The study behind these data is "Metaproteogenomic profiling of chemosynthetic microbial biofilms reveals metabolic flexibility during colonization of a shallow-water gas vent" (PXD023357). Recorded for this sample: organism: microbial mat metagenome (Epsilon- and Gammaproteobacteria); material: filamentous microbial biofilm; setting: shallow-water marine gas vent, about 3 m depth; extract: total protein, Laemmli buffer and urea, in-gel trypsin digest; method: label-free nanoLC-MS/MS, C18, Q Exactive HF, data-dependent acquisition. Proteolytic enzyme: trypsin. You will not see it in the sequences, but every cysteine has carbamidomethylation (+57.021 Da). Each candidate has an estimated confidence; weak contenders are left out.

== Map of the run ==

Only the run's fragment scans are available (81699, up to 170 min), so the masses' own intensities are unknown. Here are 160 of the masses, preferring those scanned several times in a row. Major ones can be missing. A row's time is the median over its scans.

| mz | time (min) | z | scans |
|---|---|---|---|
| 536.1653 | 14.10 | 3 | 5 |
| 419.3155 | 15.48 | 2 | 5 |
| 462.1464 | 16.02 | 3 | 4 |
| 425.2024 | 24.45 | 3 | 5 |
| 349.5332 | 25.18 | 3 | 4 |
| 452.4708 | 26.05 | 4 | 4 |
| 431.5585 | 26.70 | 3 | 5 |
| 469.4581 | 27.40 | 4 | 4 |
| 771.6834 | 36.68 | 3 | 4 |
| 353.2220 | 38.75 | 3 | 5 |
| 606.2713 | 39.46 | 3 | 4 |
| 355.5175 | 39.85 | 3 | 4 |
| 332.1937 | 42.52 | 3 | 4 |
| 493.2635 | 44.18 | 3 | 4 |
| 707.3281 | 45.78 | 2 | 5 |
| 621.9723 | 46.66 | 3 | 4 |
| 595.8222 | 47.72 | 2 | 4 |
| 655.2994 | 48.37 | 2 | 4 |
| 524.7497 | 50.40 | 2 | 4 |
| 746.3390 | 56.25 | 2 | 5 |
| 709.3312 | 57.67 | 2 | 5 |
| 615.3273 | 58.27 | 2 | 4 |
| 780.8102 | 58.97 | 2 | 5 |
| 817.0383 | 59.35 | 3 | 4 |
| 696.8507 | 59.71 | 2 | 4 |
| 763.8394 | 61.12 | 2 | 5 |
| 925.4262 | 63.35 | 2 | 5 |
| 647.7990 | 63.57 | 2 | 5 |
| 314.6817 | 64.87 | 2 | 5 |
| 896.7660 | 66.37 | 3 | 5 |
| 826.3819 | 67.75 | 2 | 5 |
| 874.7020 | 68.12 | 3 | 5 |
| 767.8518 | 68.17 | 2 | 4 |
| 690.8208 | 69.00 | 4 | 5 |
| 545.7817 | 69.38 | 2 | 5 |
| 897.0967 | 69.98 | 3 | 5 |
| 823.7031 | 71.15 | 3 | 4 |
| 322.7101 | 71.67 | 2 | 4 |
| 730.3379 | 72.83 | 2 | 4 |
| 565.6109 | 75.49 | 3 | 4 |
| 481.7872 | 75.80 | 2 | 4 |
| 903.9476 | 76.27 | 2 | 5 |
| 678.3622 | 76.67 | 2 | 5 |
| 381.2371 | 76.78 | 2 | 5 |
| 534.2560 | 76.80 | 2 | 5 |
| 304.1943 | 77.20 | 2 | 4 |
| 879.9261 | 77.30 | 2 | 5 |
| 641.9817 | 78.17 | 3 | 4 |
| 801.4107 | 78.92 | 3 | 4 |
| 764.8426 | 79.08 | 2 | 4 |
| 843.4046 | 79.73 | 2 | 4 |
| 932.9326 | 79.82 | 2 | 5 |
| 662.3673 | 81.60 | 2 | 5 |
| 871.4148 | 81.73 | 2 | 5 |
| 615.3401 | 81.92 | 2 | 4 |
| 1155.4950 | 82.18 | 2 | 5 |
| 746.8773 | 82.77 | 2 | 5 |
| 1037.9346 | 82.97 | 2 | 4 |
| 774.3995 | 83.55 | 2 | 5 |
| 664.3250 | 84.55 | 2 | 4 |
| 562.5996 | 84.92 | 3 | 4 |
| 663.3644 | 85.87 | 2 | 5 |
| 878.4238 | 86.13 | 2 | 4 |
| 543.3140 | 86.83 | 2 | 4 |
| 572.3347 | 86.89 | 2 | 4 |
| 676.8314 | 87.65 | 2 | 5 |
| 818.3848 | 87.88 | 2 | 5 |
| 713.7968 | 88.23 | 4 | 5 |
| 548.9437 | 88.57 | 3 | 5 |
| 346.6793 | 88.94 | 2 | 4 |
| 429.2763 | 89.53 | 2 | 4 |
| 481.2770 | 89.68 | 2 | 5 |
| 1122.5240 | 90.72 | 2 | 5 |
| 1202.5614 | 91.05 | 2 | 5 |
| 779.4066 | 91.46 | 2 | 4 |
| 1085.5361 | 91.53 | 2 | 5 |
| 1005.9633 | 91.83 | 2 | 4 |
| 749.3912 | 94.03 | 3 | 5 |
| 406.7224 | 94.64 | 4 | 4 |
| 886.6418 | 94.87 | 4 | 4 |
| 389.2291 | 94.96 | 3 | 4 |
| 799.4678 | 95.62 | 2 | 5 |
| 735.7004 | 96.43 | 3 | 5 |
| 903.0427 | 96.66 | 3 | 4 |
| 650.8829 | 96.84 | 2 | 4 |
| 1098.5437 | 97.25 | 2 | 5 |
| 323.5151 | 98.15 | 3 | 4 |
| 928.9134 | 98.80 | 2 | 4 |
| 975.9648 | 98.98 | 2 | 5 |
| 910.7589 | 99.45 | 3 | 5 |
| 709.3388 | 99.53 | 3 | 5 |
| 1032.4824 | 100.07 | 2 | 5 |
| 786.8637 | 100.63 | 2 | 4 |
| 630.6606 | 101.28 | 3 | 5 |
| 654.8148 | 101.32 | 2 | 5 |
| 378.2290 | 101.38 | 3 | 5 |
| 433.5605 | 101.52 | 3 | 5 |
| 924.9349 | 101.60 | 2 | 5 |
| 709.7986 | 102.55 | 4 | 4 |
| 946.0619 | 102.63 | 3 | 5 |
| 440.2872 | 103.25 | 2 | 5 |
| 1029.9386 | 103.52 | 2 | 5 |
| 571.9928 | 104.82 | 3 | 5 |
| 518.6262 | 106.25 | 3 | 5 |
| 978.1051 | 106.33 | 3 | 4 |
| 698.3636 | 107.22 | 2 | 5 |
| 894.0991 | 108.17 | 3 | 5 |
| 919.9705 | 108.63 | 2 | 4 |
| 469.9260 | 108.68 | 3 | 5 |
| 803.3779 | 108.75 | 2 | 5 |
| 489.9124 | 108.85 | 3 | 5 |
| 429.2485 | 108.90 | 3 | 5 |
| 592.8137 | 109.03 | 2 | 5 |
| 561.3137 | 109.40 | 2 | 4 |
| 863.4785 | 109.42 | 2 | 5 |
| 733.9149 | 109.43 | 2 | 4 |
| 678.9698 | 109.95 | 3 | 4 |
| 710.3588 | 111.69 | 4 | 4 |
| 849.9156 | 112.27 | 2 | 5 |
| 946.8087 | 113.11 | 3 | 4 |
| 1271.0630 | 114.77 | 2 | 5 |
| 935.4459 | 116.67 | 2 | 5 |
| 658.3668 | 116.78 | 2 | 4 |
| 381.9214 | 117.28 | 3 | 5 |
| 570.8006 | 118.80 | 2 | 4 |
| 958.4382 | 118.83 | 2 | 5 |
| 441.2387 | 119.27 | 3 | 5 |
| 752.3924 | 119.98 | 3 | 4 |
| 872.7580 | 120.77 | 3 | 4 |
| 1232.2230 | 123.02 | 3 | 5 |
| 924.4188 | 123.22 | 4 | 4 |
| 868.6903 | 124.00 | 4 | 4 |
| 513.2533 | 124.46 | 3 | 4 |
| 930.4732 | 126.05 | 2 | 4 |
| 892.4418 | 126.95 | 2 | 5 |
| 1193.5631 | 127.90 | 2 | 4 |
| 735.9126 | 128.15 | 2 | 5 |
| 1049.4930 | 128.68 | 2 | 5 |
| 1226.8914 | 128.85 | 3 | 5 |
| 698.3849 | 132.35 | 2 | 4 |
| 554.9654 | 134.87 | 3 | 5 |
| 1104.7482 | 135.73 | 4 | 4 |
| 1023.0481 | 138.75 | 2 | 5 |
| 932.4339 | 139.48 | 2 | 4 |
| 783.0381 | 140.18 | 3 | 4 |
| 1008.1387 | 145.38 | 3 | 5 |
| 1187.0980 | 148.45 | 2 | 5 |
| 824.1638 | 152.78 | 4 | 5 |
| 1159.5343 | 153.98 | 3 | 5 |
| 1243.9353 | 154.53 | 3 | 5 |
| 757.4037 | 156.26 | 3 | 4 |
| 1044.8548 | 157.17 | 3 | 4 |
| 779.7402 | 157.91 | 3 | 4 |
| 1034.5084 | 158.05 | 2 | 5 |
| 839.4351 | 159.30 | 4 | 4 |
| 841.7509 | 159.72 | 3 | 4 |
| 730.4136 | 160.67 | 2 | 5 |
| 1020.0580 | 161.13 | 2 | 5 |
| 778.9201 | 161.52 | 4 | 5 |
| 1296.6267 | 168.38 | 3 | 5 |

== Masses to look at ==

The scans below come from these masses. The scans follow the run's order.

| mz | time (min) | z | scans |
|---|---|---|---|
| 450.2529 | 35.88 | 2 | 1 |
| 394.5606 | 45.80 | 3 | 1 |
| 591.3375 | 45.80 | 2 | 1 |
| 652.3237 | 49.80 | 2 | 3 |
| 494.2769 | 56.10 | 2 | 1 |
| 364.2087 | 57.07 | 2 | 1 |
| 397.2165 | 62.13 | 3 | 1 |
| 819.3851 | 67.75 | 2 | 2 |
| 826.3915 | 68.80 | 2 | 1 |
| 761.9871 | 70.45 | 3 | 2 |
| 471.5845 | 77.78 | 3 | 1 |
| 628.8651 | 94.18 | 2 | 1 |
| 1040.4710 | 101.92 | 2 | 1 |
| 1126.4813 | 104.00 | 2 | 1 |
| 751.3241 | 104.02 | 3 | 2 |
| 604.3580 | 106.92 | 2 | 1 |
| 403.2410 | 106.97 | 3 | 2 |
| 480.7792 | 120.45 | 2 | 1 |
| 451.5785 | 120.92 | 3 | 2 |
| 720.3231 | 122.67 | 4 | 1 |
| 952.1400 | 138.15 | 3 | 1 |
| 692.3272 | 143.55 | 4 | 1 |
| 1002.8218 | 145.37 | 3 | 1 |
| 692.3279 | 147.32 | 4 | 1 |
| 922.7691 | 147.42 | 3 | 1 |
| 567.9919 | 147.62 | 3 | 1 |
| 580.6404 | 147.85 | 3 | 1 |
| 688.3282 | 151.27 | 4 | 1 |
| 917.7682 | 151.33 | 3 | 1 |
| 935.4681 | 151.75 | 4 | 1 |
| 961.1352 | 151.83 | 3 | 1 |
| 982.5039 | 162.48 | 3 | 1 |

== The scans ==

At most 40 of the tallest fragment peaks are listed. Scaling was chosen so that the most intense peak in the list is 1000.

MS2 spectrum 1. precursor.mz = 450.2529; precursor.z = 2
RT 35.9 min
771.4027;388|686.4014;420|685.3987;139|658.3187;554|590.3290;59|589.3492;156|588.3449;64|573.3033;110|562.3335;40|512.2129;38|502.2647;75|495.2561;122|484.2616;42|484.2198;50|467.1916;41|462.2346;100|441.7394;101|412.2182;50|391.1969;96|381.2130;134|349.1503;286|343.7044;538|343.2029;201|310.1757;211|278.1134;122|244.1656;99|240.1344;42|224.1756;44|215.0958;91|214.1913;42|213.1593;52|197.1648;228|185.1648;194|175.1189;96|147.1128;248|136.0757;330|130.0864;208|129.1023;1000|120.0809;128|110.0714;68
Annotated peaks: 147.11 [y1 +K], 310.18 [y2 +Y], 381.21 [y3 +A], 495.26 [y4 +N], 658.32 [y5 +Y], 771.40 [y6 +I], 590.33 [b5], 129.10 [y1-18], 130.09 [y1-17], 224.18 [b2-18], 502.26 [b4-17], 573.30 [b5-17], 214.19 [a2], 562.33 [a5], 441.74 [prec-17^2], 349.15 [internal-YNA], 391.20 [internal-IYN], 462.23 [internal-IYNA], 512.21 [internal-YNAY], 136.08 [imm Y]
Possible peptides:
  KIYNAYK (very strong, 99%)

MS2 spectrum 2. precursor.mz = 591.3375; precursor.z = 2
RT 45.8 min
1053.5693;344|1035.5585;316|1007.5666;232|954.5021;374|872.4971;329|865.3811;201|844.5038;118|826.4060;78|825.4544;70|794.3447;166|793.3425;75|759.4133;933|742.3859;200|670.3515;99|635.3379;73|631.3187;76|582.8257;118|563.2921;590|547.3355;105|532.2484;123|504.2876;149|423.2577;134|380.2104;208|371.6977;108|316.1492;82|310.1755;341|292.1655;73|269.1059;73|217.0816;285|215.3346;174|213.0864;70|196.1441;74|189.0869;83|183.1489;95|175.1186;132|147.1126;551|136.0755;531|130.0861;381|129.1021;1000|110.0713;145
Annotated peaks: 147.11 [y1 +K], 310.18 [y2 +Y], 423.26 [y3 +I], 635.34 [y5 +PD], 954.50 [y7 +YR], 1053.57 [y8 +V], 547.34 [b4], 759.41 [b6 +PD], 380.21 [b6^2], 872.50 [b7 +I], 1035.56 [b8 +Y], 129.10 [y1-18], 130.09 [y1-17], 292.17 [y2-18], 742.39 [b6-17], 371.70 [b6-17^2], 844.50 [a7], 1007.57 [a8], 582.83 [prec-17^2], 213.09 [internal-PD], 532.25 [internal-YRPD], 136.08 [imm Y]
Possible peptides:
  KVYRPDIYK (very strong, 99%)

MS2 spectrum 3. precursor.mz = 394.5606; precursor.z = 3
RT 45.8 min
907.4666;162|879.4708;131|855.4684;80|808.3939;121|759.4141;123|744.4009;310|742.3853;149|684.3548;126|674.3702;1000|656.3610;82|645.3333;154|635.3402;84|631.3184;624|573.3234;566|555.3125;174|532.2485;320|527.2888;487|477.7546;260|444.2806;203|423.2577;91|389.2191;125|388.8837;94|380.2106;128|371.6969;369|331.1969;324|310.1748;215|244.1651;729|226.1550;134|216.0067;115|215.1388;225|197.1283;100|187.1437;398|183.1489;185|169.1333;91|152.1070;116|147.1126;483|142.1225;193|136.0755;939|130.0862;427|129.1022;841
The same neutral mass as scan 2, in a different charge state and at about the same time. Shared peaks include that scan's b6, b6^2, y1, y2, y3 and y5.
Annotated peaks: 147.11 [y1 +K], 310.17 [y2 +Y], 423.26 [y3 +I], 635.34 [y5 +PD], 477.75 [y7^2 +YR], 527.29 [y8^2 +V], 759.41 [b6], 380.21 [b6^2], 129.10 [y1-18], 130.09 [y1-17], 742.39 [b6-17], 371.70 [b6-17^2], 855.47 [b7-17], 388.88 [prec-17^3], 532.25 [internal-YRPD], 136.08 [imm Y], 389.22 [prec-17^3 isotope]
Possible peptides:
  KVYRPDIYK (very strong, 99%)

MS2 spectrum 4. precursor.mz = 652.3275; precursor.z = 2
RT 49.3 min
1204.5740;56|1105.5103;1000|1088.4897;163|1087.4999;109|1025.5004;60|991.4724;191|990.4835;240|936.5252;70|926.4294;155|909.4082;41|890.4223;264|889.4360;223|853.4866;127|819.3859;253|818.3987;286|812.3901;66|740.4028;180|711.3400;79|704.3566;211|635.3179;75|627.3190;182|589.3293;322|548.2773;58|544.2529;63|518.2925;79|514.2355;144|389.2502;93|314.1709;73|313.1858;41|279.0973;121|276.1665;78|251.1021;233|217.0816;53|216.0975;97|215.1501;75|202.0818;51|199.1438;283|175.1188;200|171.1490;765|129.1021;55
Annotated peaks: 175.12 [y1 +R], 514.24 [y4 +SHD], 627.32 [y5 +I], 740.40 [y6 +I], 853.49 [y7 +I], 202.08 [b2 +NS], 936.53 [y8-64]
Possible peptides:
  NSTM[Oxidation]IIISHDR via the M+1 peak (strong, 90%)

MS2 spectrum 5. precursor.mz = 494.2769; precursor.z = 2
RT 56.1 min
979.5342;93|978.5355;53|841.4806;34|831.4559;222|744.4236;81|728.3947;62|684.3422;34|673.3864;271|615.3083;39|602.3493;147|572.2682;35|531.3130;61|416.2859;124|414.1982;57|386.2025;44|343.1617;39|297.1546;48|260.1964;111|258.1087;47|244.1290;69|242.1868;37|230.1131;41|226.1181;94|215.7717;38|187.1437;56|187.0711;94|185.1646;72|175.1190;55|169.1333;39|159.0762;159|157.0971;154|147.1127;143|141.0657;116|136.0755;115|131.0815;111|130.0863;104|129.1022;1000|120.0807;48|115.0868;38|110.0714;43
Annotated peaks: 147.11 [y1 +K], 260.20 [y2 +I], 416.29 [y4 +GV], 531.31 [y5 +D], 602.35 [y6 +A], 673.39 [y7 +A], 744.42 [y8 +A], 831.46 [y9 +S], 157.10 [b2 +GV], 244.13 [b3 +S], 386.20 [b5 +AA], 572.27 [b7 +AD], 130.09 [y1-17], 242.19 [y2-18], 226.12 [b3-18], 297.15 [b4-18], 129.10 [a2], 131.08 [internal-SA-28], 141.07 [internal-SA-18], 159.08 [internal-SA], 187.07 [internal-AD], 230.11 [internal-SAA], 258.11 [internal-AAD], 343.16 [internal-ADGV]
Possible peptides:
  GVSAAADGVIK (very strong, 99%)

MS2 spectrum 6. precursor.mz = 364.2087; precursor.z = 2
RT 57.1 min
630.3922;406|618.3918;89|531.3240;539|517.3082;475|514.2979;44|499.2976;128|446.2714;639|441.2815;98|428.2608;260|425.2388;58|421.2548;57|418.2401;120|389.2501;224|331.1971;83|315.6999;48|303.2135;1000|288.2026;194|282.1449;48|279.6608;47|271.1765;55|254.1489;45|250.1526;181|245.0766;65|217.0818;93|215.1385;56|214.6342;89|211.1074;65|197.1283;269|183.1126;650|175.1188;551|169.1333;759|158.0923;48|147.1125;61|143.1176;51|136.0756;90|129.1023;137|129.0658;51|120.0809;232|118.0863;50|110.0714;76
Annotated peaks: 175.12 [y1 +R], 288.20 [y2 +L], 389.25 [y3 +T], 446.27 [y4 +G], 517.31 [y5 +A], 211.11 [b2 +[Gln->pyro-Glu]-QV], 282.14 [b3 +A], 158.09 [y1-17], 271.18 [y2-17], 428.26 [y4-18], 214.63 [y4-18^2], 499.30 [y5-18], 250.15 [y5-18^2], 183.11 [a2], 254.15 [a3], 129.07 [internal-AG], 197.13 [internal-TL-18], 215.14 [internal-TL]
Possible peptides:
  [Gln->pyro-Glu]-QVAGTLR (very strong, 98%)

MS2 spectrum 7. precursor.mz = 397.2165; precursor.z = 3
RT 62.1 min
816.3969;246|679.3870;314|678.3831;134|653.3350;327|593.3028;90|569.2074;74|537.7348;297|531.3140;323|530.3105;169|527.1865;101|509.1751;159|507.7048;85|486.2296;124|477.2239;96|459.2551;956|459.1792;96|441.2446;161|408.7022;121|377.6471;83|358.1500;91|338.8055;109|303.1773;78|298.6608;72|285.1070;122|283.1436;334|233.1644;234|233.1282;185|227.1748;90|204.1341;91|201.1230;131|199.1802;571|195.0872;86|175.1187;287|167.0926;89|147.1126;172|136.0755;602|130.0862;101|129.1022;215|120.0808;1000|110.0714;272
Annotated peaks: 147.11 [y1 +K], 204.13 [y2 +G], 459.26 [y5 +PGT], 298.66 [y6^2 +H], 653.34 [y7 +G], 816.40 [y8 +Y], 408.70 [y8^2], 227.17 [b2 +II], 129.10 [y1-18], 130.09 [y1-17], 441.24 [y5-18], 199.18 [a2], 167.09 [internal-GH-28], 195.09 [internal-GH], 358.15 [internal-YGH], 110.07 [imm H], 120.08 [imm F], 136.08 [imm Y]
Possible peptides:
  IIFYGHPGTGK (very strong, 99%)

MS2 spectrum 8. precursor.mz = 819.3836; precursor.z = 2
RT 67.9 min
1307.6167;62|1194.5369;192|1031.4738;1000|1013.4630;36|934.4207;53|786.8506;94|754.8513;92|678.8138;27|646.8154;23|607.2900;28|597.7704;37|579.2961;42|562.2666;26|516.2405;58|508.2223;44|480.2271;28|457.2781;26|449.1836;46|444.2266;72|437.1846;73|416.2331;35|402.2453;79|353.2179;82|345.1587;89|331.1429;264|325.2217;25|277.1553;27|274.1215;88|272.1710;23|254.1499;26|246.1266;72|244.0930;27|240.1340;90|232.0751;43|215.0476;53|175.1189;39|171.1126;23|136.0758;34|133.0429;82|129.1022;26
Annotated peaks: 175.12 [y1 +R], 402.25 [y3 +VQ], 934.42 [y9], 1031.47 [y10 +P], 516.24 [y10^2], 1194.54 [y11 +Y], 597.77 [y11^2], 1307.62 [y12 +L], 171.11 [b2 +VA], 331.14 [b3 +C], 444.23 [b4 +L], 607.29 [b5 +Y], 1013.46 [y10-18], 416.23 [a4], 579.30 [a5], 232.08 [internal-AC], 246.13 [internal-CL-28], 274.12 [internal-CL], 277.16 [internal-LY], 345.16 [internal-ACL], 437.18 [internal-CLY], 508.22 [internal-ACLY], 133.04 [imm C(cam)], 136.08 [imm Y]
Possible peptides:
  VACLYPDGGTSDVQR (very strong, 99%)

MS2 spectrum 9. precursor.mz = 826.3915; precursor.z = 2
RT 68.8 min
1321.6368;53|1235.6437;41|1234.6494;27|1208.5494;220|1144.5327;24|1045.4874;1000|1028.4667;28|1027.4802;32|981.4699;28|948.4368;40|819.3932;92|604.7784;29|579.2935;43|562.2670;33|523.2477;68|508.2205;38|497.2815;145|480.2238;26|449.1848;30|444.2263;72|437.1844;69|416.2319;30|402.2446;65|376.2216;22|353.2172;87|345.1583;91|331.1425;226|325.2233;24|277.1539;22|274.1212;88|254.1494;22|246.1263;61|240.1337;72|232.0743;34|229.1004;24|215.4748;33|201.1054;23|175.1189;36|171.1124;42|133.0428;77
Annotated peaks: no assignments
Possible peptides: unassigned

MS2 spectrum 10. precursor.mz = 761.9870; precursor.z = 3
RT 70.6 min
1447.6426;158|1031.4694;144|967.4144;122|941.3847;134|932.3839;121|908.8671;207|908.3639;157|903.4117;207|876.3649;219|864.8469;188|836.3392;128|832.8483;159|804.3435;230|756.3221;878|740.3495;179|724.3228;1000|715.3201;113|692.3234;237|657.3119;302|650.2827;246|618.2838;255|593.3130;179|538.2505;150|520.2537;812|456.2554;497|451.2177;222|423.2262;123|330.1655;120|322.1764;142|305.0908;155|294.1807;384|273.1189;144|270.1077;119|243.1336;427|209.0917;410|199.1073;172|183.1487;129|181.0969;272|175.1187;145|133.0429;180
Annotated peaks: 175.12 [y1 +R], 520.25 [y4 +PTM[Oxidation]], 657.31 [y5 +H], 804.34 [y6 +M[Oxidation]], 967.41 [y7 +Y], 650.28 [y10^2 +GFQ], 756.32 [y12^2 +PD], 836.34 [y13^2 +C], 864.85 [y14^2 +G], 908.36 [y15^2 +S], 456.26 [y4-64], 593.31 [y5-64], 740.35 [y6-64], 903.41 [y7-64], 1031.47 [y8-64], 618.28 [y10-64^2], 1447.64 [y12-64], 724.32 [y12-64^2], 832.85 [y14-64^2], 876.36 [y15-64^2], 209.09 [b2-18], 322.18 [b3-18], 451.22 [b4-18], 538.25 [b5-18], 199.11 [a2], 243.13 [internal-IE], 270.11 [internal-PDG], 305.09 [internal-SGC], 330.17 [internal-IES], 133.04 [imm C(cam)], 908.87 [y15^2 isotope]
Possible peptides:
  EPIESGCPDGFQYM[Oxidation]HPTM[Oxidation]R (very strong, 99%)

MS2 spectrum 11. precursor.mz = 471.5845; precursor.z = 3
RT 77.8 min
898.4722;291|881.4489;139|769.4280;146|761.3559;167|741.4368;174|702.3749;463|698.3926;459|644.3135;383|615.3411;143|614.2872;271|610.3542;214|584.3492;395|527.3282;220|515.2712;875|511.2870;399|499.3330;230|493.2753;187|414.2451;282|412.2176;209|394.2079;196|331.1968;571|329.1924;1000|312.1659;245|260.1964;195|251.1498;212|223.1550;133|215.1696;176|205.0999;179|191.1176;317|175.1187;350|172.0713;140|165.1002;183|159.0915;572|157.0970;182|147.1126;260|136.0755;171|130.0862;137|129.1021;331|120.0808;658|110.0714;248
Annotated peaks: 175.12 [y1 +R], 329.19 [y3 +PG], 165.10 [y3^2], 515.27 [y4 +W], 644.31 [y5 +E], 414.25 [b4], 527.33 [b5 +I], 584.35 [b6 +G], 698.39 [b7 +N], 769.43 [b8 +A], 898.47 [b9 +E], 312.17 [y3-17], 881.45 [b9-17], 499.33 [a5], 741.44 [a8], 172.07 [internal-GN], 159.09 [imm W]
Possible peptides:
  RIGSIGNAEWPGR (very strong, 99%)

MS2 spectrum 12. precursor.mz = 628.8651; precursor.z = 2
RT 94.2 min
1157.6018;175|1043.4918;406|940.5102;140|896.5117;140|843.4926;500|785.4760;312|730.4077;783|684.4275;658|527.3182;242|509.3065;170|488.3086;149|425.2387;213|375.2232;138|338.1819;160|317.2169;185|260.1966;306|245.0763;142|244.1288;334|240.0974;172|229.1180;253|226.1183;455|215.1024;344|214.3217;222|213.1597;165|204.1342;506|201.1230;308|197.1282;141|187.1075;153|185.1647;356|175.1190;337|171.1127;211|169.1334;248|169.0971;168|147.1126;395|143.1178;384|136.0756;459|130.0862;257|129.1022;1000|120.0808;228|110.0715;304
Annotated peaks: 147.11 [y1 +K], 204.13 [y2 +G], 317.22 [y3 +I], 730.41 [y7], 843.49 [y8 +L], 171.11 [b2 +GL], 527.32 [b5 +DKL], 940.51 [b9], 129.10 [y1-18], 130.09 [y1-17], 187.11 [y2-17], 509.31 [b5-18], 143.12 [a2]
Possible peptides:
  GLDKLGLENIGK (very strong, 99%)

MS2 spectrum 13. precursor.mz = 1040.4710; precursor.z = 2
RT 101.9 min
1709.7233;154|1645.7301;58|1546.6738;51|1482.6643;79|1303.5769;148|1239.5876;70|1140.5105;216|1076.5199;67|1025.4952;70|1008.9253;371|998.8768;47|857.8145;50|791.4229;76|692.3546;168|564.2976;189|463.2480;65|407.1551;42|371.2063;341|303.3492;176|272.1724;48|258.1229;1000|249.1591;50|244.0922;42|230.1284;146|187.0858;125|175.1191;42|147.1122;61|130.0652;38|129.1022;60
Annotated peaks: 147.11 [y1 +K], 463.25 [y4 +NTT], 564.30 [y5 +T], 692.35 [y6 +Q], 791.42 [y7 +V], 1025.50 [y9 +SM[Oxidation]], 1140.51 [y10 +D], 1303.58 [y11 +Y], 1546.67 [y13 +DQ], 1709.72 [y14 +Y], 258.12 [b2 +AW], 371.21 [b3 +I], 129.10 [y1-18], 1076.52 [y10-64], 1239.59 [y11-64], 1482.66 [y13-64], 1645.73 [y14-64], 230.13 [a2], 244.09 [internal-DQ], 407.16 [internal-YDQ]
Possible peptides:
  AWIYDQYDSM[Oxidation]VQTNTTK (very strong, 99%)

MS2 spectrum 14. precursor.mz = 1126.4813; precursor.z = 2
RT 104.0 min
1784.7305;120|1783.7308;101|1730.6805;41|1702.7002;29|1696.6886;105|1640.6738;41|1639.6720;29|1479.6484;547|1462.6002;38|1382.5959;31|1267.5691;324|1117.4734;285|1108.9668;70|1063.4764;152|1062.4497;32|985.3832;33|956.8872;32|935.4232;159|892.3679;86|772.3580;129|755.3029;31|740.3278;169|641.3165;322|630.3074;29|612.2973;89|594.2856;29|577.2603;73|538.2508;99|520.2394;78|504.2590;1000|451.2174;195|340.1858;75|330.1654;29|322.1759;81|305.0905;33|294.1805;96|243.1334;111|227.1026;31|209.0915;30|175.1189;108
Compared with scan 10, the neutral mass is about 31.99 Da lighter. The peaks in common include scan 10's y1. Moved by the same mass, divided by the ion's charge: that scan's y6 to 772.36, y7 to 935.42, y12^2 to 740.33, y15^2 to 892.37.
Annotated peaks: 175.12 [y1 +R], 504.26 [y4 +PTM], 641.32 [y5 +H], 772.36 [y6 +M], 935.42 [y7 +Y], 1063.48 [y8 +Q], 1267.57 [y10 +GF], 1382.60 [y11 +D], 1479.65 [y12 +P], 740.33 [y12^2], 1639.67 [y13 +C], 1696.69 [y14 +G], 1783.73 [y15 +S], 892.37 [y15^2], 956.89 [y16^2 +E], 227.10 [b2 +EP], 340.19 [b3 +I], 985.38 [b9], 209.09 [b2-18], 322.18 [b3-18], 451.22 [b4-18], 538.25 [b5-18], 755.30 [b7-18], 1462.60 [b13-18], 1730.68 [b15-18], 1117.47 [prec-18^2], 243.13 [internal-IE], 305.09 [internal-SGC], 330.17 [internal-IES], 1640.67 [y13 isotope], 1784.73 [y15 isotope]
Possible peptides:
  EPIESGCPDGFQYMHPTMR (very strong, 99%)

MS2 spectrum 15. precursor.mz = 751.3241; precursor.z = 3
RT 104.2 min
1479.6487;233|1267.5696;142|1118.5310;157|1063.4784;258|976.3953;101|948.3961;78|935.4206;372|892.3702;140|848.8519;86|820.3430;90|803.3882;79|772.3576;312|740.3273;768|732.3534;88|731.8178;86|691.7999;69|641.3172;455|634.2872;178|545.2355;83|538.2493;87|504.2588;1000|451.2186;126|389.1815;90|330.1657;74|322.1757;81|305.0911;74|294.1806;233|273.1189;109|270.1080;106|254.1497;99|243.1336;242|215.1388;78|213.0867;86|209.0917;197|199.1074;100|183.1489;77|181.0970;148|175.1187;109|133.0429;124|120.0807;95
Same neutral mass as scan 14, at another charge and at about the same time. The peaks in common include that scan's y5, y6, y7, y8, y10, y12, y12^2 and y15^2.
Annotated peaks: 175.12 [y1 +R], 504.26 [y4 +PTM], 641.32 [y5 +H], 772.36 [y6 +M], 935.42 [y7 +Y], 1063.48 [y8 +Q], 1267.57 [y10 +GF], 634.29 [y10^2], 691.80 [y11^2 +D], 1479.65 [y12 +P], 740.33 [y12^2], 820.34 [y13^2 +C], 848.85 [y14^2 +G], 892.37 [y15^2 +S], 731.82 [y12-17^2], 209.09 [b2-18], 322.18 [b3-18], 451.22 [b4-18], 538.25 [b5-18], 199.11 [a2], 213.09 [internal-PD], 215.14 [internal-IE-28], 243.13 [internal-IE], 270.11 [internal-PDG], 305.09 [internal-SGC], 330.17 [internal-IES], 545.24 [internal-PDGFQ], 120.08 [imm F], 133.04 [imm C(cam)]
Possible peptides:
  EPIESGCPDGFQYMHPTMR (very strong, 99%)

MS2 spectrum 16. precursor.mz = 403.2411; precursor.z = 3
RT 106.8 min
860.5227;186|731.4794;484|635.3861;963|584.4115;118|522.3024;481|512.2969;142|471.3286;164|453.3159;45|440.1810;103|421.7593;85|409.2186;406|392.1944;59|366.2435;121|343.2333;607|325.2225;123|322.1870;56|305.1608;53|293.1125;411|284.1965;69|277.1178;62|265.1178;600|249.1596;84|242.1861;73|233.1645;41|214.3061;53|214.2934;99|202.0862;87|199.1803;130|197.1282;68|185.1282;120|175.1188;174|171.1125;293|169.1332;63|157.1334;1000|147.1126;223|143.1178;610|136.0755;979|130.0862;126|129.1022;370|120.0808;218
Annotated peaks: 147.11 [y1 +K], 343.23 [y3 +PV], 471.33 [y4 +K], 584.41 [y5 +L], 731.48 [y6 +F], 366.24 [y6^2], 860.52 [y7 +E], 512.30 [y8^2 +Y], 185.13 [b2 +AI], 129.10 [y1-18], 130.09 [y1-17], 325.22 [y3-18], 453.32 [y4-18], 284.20 [y5-17^2], 421.76 [y7-18^2], 522.30 [b9-18^2], 157.13 [a2], 169.13 [internal-PV-28], 197.13 [internal-PV], 242.19 [internal-LK], 265.12 [internal-YE-28], 277.12 [internal-EF], 293.11 [internal-YE], 440.18 [internal-YEF], 120.08 [imm F], 136.08 [imm Y]
Possible peptides:
  AIYEFLKPVK (very strong, 99%)

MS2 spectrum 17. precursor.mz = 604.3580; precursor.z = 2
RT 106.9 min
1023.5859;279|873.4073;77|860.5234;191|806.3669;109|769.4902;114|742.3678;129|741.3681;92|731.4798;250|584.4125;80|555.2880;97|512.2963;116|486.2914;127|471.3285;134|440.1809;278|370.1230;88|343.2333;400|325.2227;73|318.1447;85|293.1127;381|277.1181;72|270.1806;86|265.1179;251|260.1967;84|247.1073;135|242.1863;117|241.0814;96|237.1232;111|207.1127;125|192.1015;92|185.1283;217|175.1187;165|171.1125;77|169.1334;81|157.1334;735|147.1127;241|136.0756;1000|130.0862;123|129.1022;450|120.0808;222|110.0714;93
Same neutral mass as scan 16, at another charge and at about the same time. Shared peaks include that scan's b2, y1, y3, y4, y5, y6, y7 and y8^2.
Annotated peaks: 147.11 [y1 +K], 343.23 [y3 +PV], 471.33 [y4 +K], 584.41 [y5 +L], 731.48 [y6 +F], 860.52 [y7 +E], 1023.59 [y8 +Y], 512.30 [y8^2], 185.13 [b2 +AI], 129.10 [y1-18], 130.09 [y1-17], 325.22 [y3-18], 157.13 [a2], 242.19 [internal-LK], 265.12 [internal-YE-28], 277.12 [internal-EF], 293.11 [internal-YE], 440.18 [internal-YEF], 120.08 [imm F], 136.08 [imm Y]
Possible peptides:
  AIYEFLKPVK (very strong, 99%)

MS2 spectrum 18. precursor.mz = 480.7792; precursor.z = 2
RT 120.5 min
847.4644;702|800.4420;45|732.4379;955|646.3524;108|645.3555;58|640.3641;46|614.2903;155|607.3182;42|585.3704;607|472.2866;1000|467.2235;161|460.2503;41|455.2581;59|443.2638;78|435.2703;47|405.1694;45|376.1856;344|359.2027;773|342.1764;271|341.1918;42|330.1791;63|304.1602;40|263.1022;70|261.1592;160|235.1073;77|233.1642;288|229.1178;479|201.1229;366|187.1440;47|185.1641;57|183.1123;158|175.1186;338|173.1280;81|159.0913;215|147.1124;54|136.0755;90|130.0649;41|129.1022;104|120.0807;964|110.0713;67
Annotated peaks: 175.12 [y1 +R], 359.20 [y3 +PS], 472.29 [y4 +I], 585.37 [y5 +I], 732.44 [y6 +F], 847.46 [y7 +D], 229.12 [b2 +ID], 376.19 [b3 +F], 341.19 [y3-18], 342.18 [y3-17], 455.26 [y4-17], 201.12 [a2], 233.16 [internal-FI-28], 235.11 [internal-DF-28], 261.16 [internal-FI], 263.10 [internal-DF], 120.08 [imm F]
Possible peptides:
  IDFIIPSR (very strong, 99%)

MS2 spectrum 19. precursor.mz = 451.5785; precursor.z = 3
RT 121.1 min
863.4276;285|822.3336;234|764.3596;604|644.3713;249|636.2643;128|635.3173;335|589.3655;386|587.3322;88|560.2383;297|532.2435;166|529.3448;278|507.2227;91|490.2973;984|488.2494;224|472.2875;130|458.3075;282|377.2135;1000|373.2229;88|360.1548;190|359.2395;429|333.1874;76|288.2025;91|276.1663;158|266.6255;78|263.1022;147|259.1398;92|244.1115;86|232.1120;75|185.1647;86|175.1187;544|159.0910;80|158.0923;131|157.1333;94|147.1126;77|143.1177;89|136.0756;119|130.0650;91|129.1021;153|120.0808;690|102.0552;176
Annotated peaks: 175.12 [y1 +R], 276.17 [y2 +T], 377.21 [y3 +T], 490.30 [y4 +L], 589.37 [y5 +V], 373.22 [b3 +KPF], 488.25 [b4 +D], 635.32 [b5 +F], 764.36 [b6 +E], 863.43 [b7 +V], 158.09 [y1-17], 259.14 [y2-17], 472.29 [y4-18], 263.10 [internal-FD], 360.15 [internal-PFD], 507.22 [internal-PFDF], 636.26 [internal-PFDFE], 102.06 [imm E], 120.08 [imm F]
Possible peptides:
  KPFDFEVLTTR (very strong, 99%)
Apparently also in the isolation window: RCGWFDAVALR (3+, m/z 450.90): 288.20 [y2], 359.24 [y3], 458.31 [y4], 529.34 [y5], 560.24 [b4], 644.37 [y6], 822.33 [b6]

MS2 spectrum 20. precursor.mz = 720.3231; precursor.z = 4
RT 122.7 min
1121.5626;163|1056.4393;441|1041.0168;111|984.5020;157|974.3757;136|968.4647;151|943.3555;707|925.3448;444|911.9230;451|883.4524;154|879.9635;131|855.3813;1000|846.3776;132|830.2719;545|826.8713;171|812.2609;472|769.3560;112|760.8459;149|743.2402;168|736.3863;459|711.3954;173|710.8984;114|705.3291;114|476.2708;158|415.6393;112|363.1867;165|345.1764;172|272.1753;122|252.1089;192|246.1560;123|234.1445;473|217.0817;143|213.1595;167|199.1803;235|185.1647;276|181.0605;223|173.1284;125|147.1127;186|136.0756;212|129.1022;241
Annotated peaks: 147.11 [y1 +K], 234.14 [y2 +S], 363.19 [y3 +E], 476.27 [y4 +L], 736.39 [y6 +PY], 883.45 [y7 +F], 984.50 [y8 +T], 1121.56 [y9 +H], 705.33 [y12^2 +CGA], 769.36 [y13^2 +Q], 826.87 [y14^2 +D], 855.38 [y15^2 +G], 911.92 [y16^2 +I], 968.46 [y17^2 +L], 252.11 [b2 +NH], 743.24 [b6], 830.27 [b7 +S], 415.64 [b7^2], 943.36 [b8 +L], 1056.44 [b9 +L], 129.10 [y1-18], 345.18 [y3-18], 760.85 [y13-17^2], 846.38 [y15-18^2], 812.26 [b7-18], 925.34 [b8-18], 217.08 [internal-SE], 136.08 [imm Y]
Possible peptides:
  NHSECDSLLIGDQCGAHTFPYLESK (very strong, 99%)

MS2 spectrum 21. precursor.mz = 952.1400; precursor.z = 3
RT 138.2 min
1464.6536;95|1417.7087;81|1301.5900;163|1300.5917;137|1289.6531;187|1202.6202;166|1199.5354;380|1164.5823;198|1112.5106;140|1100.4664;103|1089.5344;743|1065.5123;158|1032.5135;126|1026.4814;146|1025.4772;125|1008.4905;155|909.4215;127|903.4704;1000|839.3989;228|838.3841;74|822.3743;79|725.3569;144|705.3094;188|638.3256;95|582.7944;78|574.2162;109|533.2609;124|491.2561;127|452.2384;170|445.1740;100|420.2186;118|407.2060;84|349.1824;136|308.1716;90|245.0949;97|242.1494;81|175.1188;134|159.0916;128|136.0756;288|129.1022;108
Annotated peaks: 175.12 [y1 +R], 407.21 [y3 +TM], 903.47 [y8], 452.24 [y8^2], 1032.51 [y9 +E], 1089.53 [y10 +G], 1202.62 [y11 +I], 1289.65 [y12 +S], 1417.71 [y13 +Q], 838.38 [b8], 909.42 [b9 +A], 1008.49 [b10 +V], 1065.51 [b11 +G], 533.26 [b11^2], 1164.58 [b12 +V], 582.79 [b12^2], 242.15 [internal-QL]
Possible peptides:
  GHMVNLGEAVGVMAAQSIGEPGTQLTMR (strong, 90%)

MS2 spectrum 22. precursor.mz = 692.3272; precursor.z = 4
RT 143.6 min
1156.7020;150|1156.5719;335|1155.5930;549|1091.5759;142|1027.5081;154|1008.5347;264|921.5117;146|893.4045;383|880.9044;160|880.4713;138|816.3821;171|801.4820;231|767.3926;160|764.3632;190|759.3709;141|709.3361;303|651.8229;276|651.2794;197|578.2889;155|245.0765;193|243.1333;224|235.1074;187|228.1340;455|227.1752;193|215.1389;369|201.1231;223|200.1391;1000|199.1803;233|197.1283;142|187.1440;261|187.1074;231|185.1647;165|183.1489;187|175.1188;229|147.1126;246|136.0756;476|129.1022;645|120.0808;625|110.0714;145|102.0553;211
Annotated peaks: 147.11 [y1 +K], 767.39 [y6], 880.47 [y7 +L], 1027.51 [y8 +M[Oxidation]], 578.29 [y10^2 +GA], 651.82 [y11^2 +F], 709.34 [y12^2 +D], 816.38 [y14^2 +DV], 880.90 [y15^2 +E], 651.28 [b5], 764.36 [b6 +I], 893.40 [b7 +E], 129.10 [y1-18], 1091.58 [y10-64], 102.06 [imm E], 120.08 [imm F]
Possible peptides:
  MKFEDIEIEDVDFGAM[Oxidation]LEESFKK (very strong, 99%)

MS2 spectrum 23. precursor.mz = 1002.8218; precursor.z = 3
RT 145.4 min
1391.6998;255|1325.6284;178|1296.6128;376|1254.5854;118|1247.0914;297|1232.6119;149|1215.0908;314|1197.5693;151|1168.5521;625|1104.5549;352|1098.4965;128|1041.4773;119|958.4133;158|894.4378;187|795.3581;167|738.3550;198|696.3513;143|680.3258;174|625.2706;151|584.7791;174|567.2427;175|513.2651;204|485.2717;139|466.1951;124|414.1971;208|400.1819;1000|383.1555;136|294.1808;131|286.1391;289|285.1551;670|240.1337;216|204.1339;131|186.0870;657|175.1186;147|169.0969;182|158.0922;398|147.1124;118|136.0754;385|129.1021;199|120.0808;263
Annotated peaks: 147.11 [y1 +K], 204.13 [y2 +G], 466.20 [y4 +M[Oxidation]D], 567.24 [y5 +T], 680.33 [y6 +L], 795.36 [y7 +D], 958.41 [y8 +Y], 1168.55 [y10 +PL], 584.78 [y10^2], 1296.61 [y12 +GA], 1197.57 [y23^2], 186.09 [b2 +NA], 285.16 [b3 +V], 400.18 [b4 +D], 513.27 [b5 +I], 129.10 [y1-18], 1104.55 [y10-64], 1232.61 [y12-64], 383.16 [b4-17], 158.09 [a2], 485.27 [a5], 169.10 [internal-AP], 286.14 [internal-AVD], 120.08 [imm F], 136.08 [imm Y]
Possible peptides:
  NAVDIPGFEHALGVMGVGAPLYDLTM[Oxidation]DGK via the M+3 peak (strong, 90%)

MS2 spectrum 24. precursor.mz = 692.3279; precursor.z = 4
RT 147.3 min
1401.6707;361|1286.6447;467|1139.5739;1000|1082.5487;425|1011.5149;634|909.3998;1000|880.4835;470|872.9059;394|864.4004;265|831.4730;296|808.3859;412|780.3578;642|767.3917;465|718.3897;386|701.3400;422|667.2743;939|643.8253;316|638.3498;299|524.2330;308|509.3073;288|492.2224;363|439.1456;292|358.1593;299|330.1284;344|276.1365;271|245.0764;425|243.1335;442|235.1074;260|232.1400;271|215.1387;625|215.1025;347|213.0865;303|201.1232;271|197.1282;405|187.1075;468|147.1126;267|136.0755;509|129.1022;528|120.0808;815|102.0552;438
The same precursor as scan 22, but 4 min later. A modification may sit on another residue here, which would move the fragments between the two sites. Recurring here: that scan's y1, y6 and y7.
Annotated peaks: 147.11 [y1 +K], 509.31 [y4 +SFK], 638.35 [y5 +E], 767.39 [y6 +E], 880.48 [y7 +L], 1011.51 [y8 +M], 1082.55 [y9 +A], 1139.57 [y10 +G], 1286.64 [y11 +F], 643.83 [y11^2], 1401.67 [y12 +D], 701.34 [y12^2], 808.39 [y14^2 +DV], 872.91 [y15^2 +E], 276.14 [b2 +M[Oxidation]K], 667.27 [b5 +FED], 780.36 [b6 +I], 909.40 [b7 +E], 129.10 [y1-18], 864.40 [y15-17^2], 187.11 [internal-DV-28], 215.10 [internal-DV], 215.14 [internal-IE-28], 235.11 [internal-SF], 243.13 [internal-IE], 245.08 [internal-ED], 330.13 [internal-DVD], 358.16 [internal-EDI], 102.06 [imm E], 120.08 [imm F]
Possible peptides:
  M[Oxidation]KFEDIEIEDVDFGAMLEESFKK (very strong, 99%)

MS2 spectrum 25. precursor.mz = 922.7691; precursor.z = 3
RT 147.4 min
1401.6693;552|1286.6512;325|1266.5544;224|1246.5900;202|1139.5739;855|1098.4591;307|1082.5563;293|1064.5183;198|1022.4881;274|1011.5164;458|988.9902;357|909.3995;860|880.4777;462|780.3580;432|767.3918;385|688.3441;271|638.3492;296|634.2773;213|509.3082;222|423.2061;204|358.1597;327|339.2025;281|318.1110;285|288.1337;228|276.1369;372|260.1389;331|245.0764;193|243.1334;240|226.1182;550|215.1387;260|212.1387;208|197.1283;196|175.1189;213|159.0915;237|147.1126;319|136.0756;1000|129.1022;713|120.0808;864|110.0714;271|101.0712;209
The same neutral mass as scan 24, in a different charge state and at about the same time. The peaks in common include that scan's y5, y6, y7, y8, y9, y10, y11 and y12.
Annotated peaks: 147.11 [y1 +K], 509.31 [y4 +SFK], 638.35 [y5 +E], 767.39 [y6 +E], 880.48 [y7 +L], 1011.52 [y8 +M], 1082.56 [y9 +A], 1139.57 [y10 +G], 1286.65 [y11 +F], 1401.67 [y12 +D], 276.14 [b2 +M[Oxidation]K], 423.21 [b3 +F], 780.36 [b6 +EDI], 909.40 [b7 +E], 1022.49 [b8 +I], 1266.55 [b10 +ED], 129.10 [y1-18], 212.14 [b2-64], 215.14 [internal-IE-28], 243.13 [internal-IE], 245.08 [internal-ED], 358.16 [internal-EDI], 120.08 [imm F]
Possible peptides:
  M[Oxidation]KFEDIEIEDVDFGAMLEESFKK (very strong, 99%)

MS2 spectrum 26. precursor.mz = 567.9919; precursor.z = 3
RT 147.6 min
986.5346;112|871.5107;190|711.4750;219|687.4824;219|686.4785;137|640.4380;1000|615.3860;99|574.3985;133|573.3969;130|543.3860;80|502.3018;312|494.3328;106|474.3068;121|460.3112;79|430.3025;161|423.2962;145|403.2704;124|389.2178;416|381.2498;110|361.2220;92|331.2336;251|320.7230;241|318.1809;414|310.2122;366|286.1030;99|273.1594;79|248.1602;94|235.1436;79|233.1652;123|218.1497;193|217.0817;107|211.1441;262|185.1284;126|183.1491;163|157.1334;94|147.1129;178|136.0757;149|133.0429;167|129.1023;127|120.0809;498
Annotated peaks: 147.11 [y1 +K], 218.15 [y2 +A], 331.23 [y3 +I], 430.30 [y4 +V], 543.39 [y5 +L], 640.44 [y6 +P], 320.72 [y6^2], 711.48 [y7 +A], 871.51 [y8 +C], 986.53 [y9 +D], 318.18 [b3 +IGF], 502.30 [b5 +IA], 615.39 [b6 +L], 129.10 [y1-18], 474.31 [a5], 157.13 [internal-IA-28], 183.15 [internal-PL-28], 185.13 [internal-IA], 211.14 [internal-PL], 217.08 [internal-TD], 310.21 [internal-PLV], 381.25 [internal-APLV], 389.22 [internal-GFIA], 423.30 [internal-PLVI], 494.33 [internal-PLVIA], 120.08 [imm F], 133.04 [imm C(cam)]
Possible peptides:
  IGFIALTDCAPLVIAK (very strong, 99%)

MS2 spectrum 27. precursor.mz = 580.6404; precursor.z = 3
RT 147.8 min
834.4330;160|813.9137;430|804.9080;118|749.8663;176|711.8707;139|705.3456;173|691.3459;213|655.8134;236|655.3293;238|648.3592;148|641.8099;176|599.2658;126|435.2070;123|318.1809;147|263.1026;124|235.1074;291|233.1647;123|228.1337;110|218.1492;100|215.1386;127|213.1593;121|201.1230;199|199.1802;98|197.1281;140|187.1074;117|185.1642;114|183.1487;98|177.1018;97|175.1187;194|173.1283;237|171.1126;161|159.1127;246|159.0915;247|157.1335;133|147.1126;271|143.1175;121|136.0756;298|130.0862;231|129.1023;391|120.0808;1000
Annotated peaks: 147.11 [y1 +K], 218.15 [y2 +A], 655.33 [y12^2], 711.87 [y13^2 +I], 813.91 [y15^2 +GF], 171.11 [b2 +IG], 318.18 [b3 +F], 129.10 [y1-18], 130.09 [y1-17], 201.12 [y2-17], 804.91 [y15-18^2], 143.12 [a2], 120.08 [imm F]
Possible peptides:
  IGFIALTDCAPLVIAK with a calcium ion in place of two protons (+37.947 Da) (unlocalised) (weak, 40%)

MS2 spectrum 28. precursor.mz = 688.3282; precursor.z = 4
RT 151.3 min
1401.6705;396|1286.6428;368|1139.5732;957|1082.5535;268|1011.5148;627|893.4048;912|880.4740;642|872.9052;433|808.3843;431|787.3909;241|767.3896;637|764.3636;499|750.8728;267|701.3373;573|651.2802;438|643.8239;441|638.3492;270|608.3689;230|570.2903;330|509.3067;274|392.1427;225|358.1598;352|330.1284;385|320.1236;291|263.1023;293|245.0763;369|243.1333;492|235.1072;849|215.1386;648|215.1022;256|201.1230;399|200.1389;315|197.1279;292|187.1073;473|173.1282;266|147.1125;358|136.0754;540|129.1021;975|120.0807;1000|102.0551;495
Against scan 22, this peptide measures about 16.00 Da lighter. The peaks in common include that scan's b5, b6, b7, y1, y6 and y7. Moved by the same mass, divided by the ion's charge: scan 22's y8 to 1011.51, y10^2 to 570.29, y11^2 to 643.82, y12^2 to 701.34, y14^2 to 808.38.
Annotated peaks: 147.11 [y1 +K], 509.31 [y4 +SFK], 638.35 [y5 +E], 767.39 [y6 +E], 880.47 [y7 +L], 1011.51 [y8 +M], 1082.55 [y9 +A], 1139.57 [y10 +G], 570.29 [y10^2], 1286.64 [y11 +F], 643.82 [y11^2], 1401.67 [y12 +D], 701.34 [y12^2], 750.87 [y13^2 +V], 808.38 [y14^2 +D], 872.91 [y15^2 +E], 651.28 [b5], 764.36 [b6 +I], 893.40 [b7 +E], 129.10 [y1-18], 187.11 [internal-DV-28], 215.10 [internal-DV], 215.14 [internal-IE-28], 235.11 [internal-SF], 243.13 [internal-IE], 245.08 [internal-ED], 263.10 [internal-DF], 320.12 [internal-DFG], 330.13 [internal-DVD], 358.16 [internal-EDI], 392.14 [internal-FED], 102.06 [imm E], 120.08 [imm F]
Possible peptides:
  MKFEDIEIEDVDFGAMLEESFKK (very strong, 99%)

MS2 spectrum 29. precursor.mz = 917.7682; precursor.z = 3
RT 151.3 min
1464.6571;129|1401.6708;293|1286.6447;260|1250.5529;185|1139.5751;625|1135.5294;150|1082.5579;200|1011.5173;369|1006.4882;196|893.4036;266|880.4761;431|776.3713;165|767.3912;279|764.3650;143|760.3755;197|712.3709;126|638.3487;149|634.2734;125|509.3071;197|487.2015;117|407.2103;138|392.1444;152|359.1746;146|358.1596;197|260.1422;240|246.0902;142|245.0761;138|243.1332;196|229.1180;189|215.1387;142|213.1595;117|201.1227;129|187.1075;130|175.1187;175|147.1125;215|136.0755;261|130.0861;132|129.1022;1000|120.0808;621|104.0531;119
Annotated peaks: 147.11 [y1 +K], 509.31 [y4 +SFK], 638.35 [y5 +E], 767.39 [y6 +E], 880.48 [y7 +L], 1011.52 [y8 +M], 1082.56 [y9 +A], 1139.58 [y10 +G], 1286.64 [y11 +F], 1401.67 [y12 +D], 260.14 [b2 +MK], 407.21 [b3 +F], 764.37 [b6 +EDI], 893.40 [b7 +E], 1006.49 [b8 +I], 1135.53 [b9 +E], 1250.55 [b10 +D], 1464.66 [b12 +VD], 129.10 [y1-18], 130.09 [y1-17], 201.12 [internal-DI-28], 215.14 [internal-IE-28], 229.12 [internal-DI], 243.13 [internal-IE], 245.08 [internal-ED], 358.16 [internal-EDI], 392.14 [internal-FED], 487.20 [internal-EDIE], 104.05 [imm M], 120.08 [imm F]
Possible peptides:
  MKFEDIEIEDVDFGAMLEESFKK via the M+1 peak (very strong, 99%)

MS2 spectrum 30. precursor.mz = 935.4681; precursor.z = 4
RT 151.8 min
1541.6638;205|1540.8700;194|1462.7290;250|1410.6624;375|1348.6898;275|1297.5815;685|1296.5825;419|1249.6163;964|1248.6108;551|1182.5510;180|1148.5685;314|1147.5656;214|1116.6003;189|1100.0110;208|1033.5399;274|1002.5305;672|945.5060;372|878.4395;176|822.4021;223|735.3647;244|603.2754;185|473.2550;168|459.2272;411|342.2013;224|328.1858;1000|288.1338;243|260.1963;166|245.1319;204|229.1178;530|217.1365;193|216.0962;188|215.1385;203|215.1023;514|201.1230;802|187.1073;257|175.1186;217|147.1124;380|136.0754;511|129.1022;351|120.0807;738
Annotated peaks: no assignments
Possible peptides: none found

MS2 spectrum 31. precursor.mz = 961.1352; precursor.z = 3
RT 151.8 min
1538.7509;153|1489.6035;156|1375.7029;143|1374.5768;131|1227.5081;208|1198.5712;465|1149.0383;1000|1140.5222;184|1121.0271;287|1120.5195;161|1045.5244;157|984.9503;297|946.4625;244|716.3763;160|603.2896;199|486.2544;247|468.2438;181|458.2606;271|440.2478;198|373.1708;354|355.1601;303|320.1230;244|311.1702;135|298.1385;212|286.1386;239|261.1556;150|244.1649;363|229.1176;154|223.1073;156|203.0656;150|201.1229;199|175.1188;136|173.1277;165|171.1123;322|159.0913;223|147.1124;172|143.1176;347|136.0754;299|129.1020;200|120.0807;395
Annotated peaks: no assignments
Possible peptides: not identified

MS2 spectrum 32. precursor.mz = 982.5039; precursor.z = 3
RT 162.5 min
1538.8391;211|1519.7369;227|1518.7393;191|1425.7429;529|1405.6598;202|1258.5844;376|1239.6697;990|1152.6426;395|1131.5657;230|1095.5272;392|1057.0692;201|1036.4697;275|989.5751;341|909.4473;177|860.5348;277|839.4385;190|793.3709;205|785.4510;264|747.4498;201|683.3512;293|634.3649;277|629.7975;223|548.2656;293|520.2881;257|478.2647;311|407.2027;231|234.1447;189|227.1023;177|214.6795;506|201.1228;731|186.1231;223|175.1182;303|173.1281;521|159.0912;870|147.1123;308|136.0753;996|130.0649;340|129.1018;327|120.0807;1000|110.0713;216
Annotated peaks: 147.11 [y1 +K], 234.14 [y2 +S], 478.26 [y4 +PF], 634.36 [y5 +R], 747.45 [y6 +L], 860.53 [y7 +I], 989.58 [y8 +E], 1152.64 [y9 +Y], 1239.67 [y10 +S], 1425.74 [y11 +W], 1538.84 [y12 +L], 407.20 [b4], 520.29 [b5 +I], 683.35 [b6 +Y], 909.45 [b8 +PE], 1095.53 [b9 +W], 548.27 [b9^2], 1258.58 [b10 +Y], 629.80 [b10^2], 1405.66 [b11 +F], 1518.74 [b12 +L], 129.10 [y1-18], 227.10 [internal-PE], 110.07 [imm H], 120.08 [imm F], 136.08 [imm Y], 159.09 [imm W], 1519.74 [b12 isotope]
Possible peptides:
  TPAHIYPEWYFLWSYEILRPFSK via the M+2 peak (very strong, 99%)

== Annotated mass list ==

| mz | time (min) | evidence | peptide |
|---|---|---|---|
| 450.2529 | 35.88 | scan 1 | KIYNAYK |
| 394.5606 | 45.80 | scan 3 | KVYRPDIYK |
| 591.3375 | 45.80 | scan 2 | KVYRPDIYK |
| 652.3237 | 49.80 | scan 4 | NSTM[Oxidation]IIISHDR via the M+1 peak |
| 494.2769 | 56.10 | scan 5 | GVSAAADGVIK |
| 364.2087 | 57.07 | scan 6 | [Gln->pyro-Glu]-QVAGTLR |
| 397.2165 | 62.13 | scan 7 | IIFYGHPGTGK |
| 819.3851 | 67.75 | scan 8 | VACLYPDGGTSDVQR |
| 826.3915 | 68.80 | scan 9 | unassigned |
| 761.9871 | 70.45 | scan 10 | EPIESGCPDGFQYM[Oxidation]HPTM[Oxidation]R |
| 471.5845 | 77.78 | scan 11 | RIGSIGNAEWPGR |
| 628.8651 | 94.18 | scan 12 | GLDKLGLENIGK |
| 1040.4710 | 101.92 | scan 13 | AWIYDQYDSM[Oxidation]VQTNTTK |
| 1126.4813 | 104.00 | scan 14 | EPIESGCPDGFQYMHPTMR |
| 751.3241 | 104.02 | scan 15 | EPIESGCPDGFQYMHPTMR |
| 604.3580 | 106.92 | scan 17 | AIYEFLKPVK |
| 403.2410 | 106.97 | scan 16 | AIYEFLKPVK |
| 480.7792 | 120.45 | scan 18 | IDFIIPSR |
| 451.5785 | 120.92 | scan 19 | KPFDFEVLTTR |
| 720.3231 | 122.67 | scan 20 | NHSECDSLLIGDQCGAHTFPYLESK |
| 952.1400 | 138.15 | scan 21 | GHMVNLGEAVGVMAAQSIGEPGTQLTMR |
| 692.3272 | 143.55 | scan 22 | MKFEDIEIEDVDFGAM[Oxidation]LEESFKK |
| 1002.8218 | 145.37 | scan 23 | NAVDIPGFEHALGVMGVGAPLYDLTM[Oxidation]DGK via the M+3 peak |
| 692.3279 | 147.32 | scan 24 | M[Oxidation]KFEDIEIEDVDFGAMLEESFKK |
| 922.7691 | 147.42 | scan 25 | M[Oxidation]KFEDIEIEDVDFGAMLEESFKK |
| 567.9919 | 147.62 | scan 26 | IGFIALTDCAPLVIAK |
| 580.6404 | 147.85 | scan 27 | IGFIALTDCAPLVIAK, carrying a calcium ion in place of two protons (+37.947 Da) at an undetermined site (only a guess) |
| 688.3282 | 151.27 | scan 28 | MKFEDIEIEDVDFGAMLEESFKK |
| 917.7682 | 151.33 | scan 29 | MKFEDIEIEDVDFGAMLEESFKK via the M+1 peak |
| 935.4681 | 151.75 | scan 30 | unassigned |
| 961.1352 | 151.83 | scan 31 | unassigned |
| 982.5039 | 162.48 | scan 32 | TPAHIYPEWYFLWSYEILRPFSK via the M+2 peak |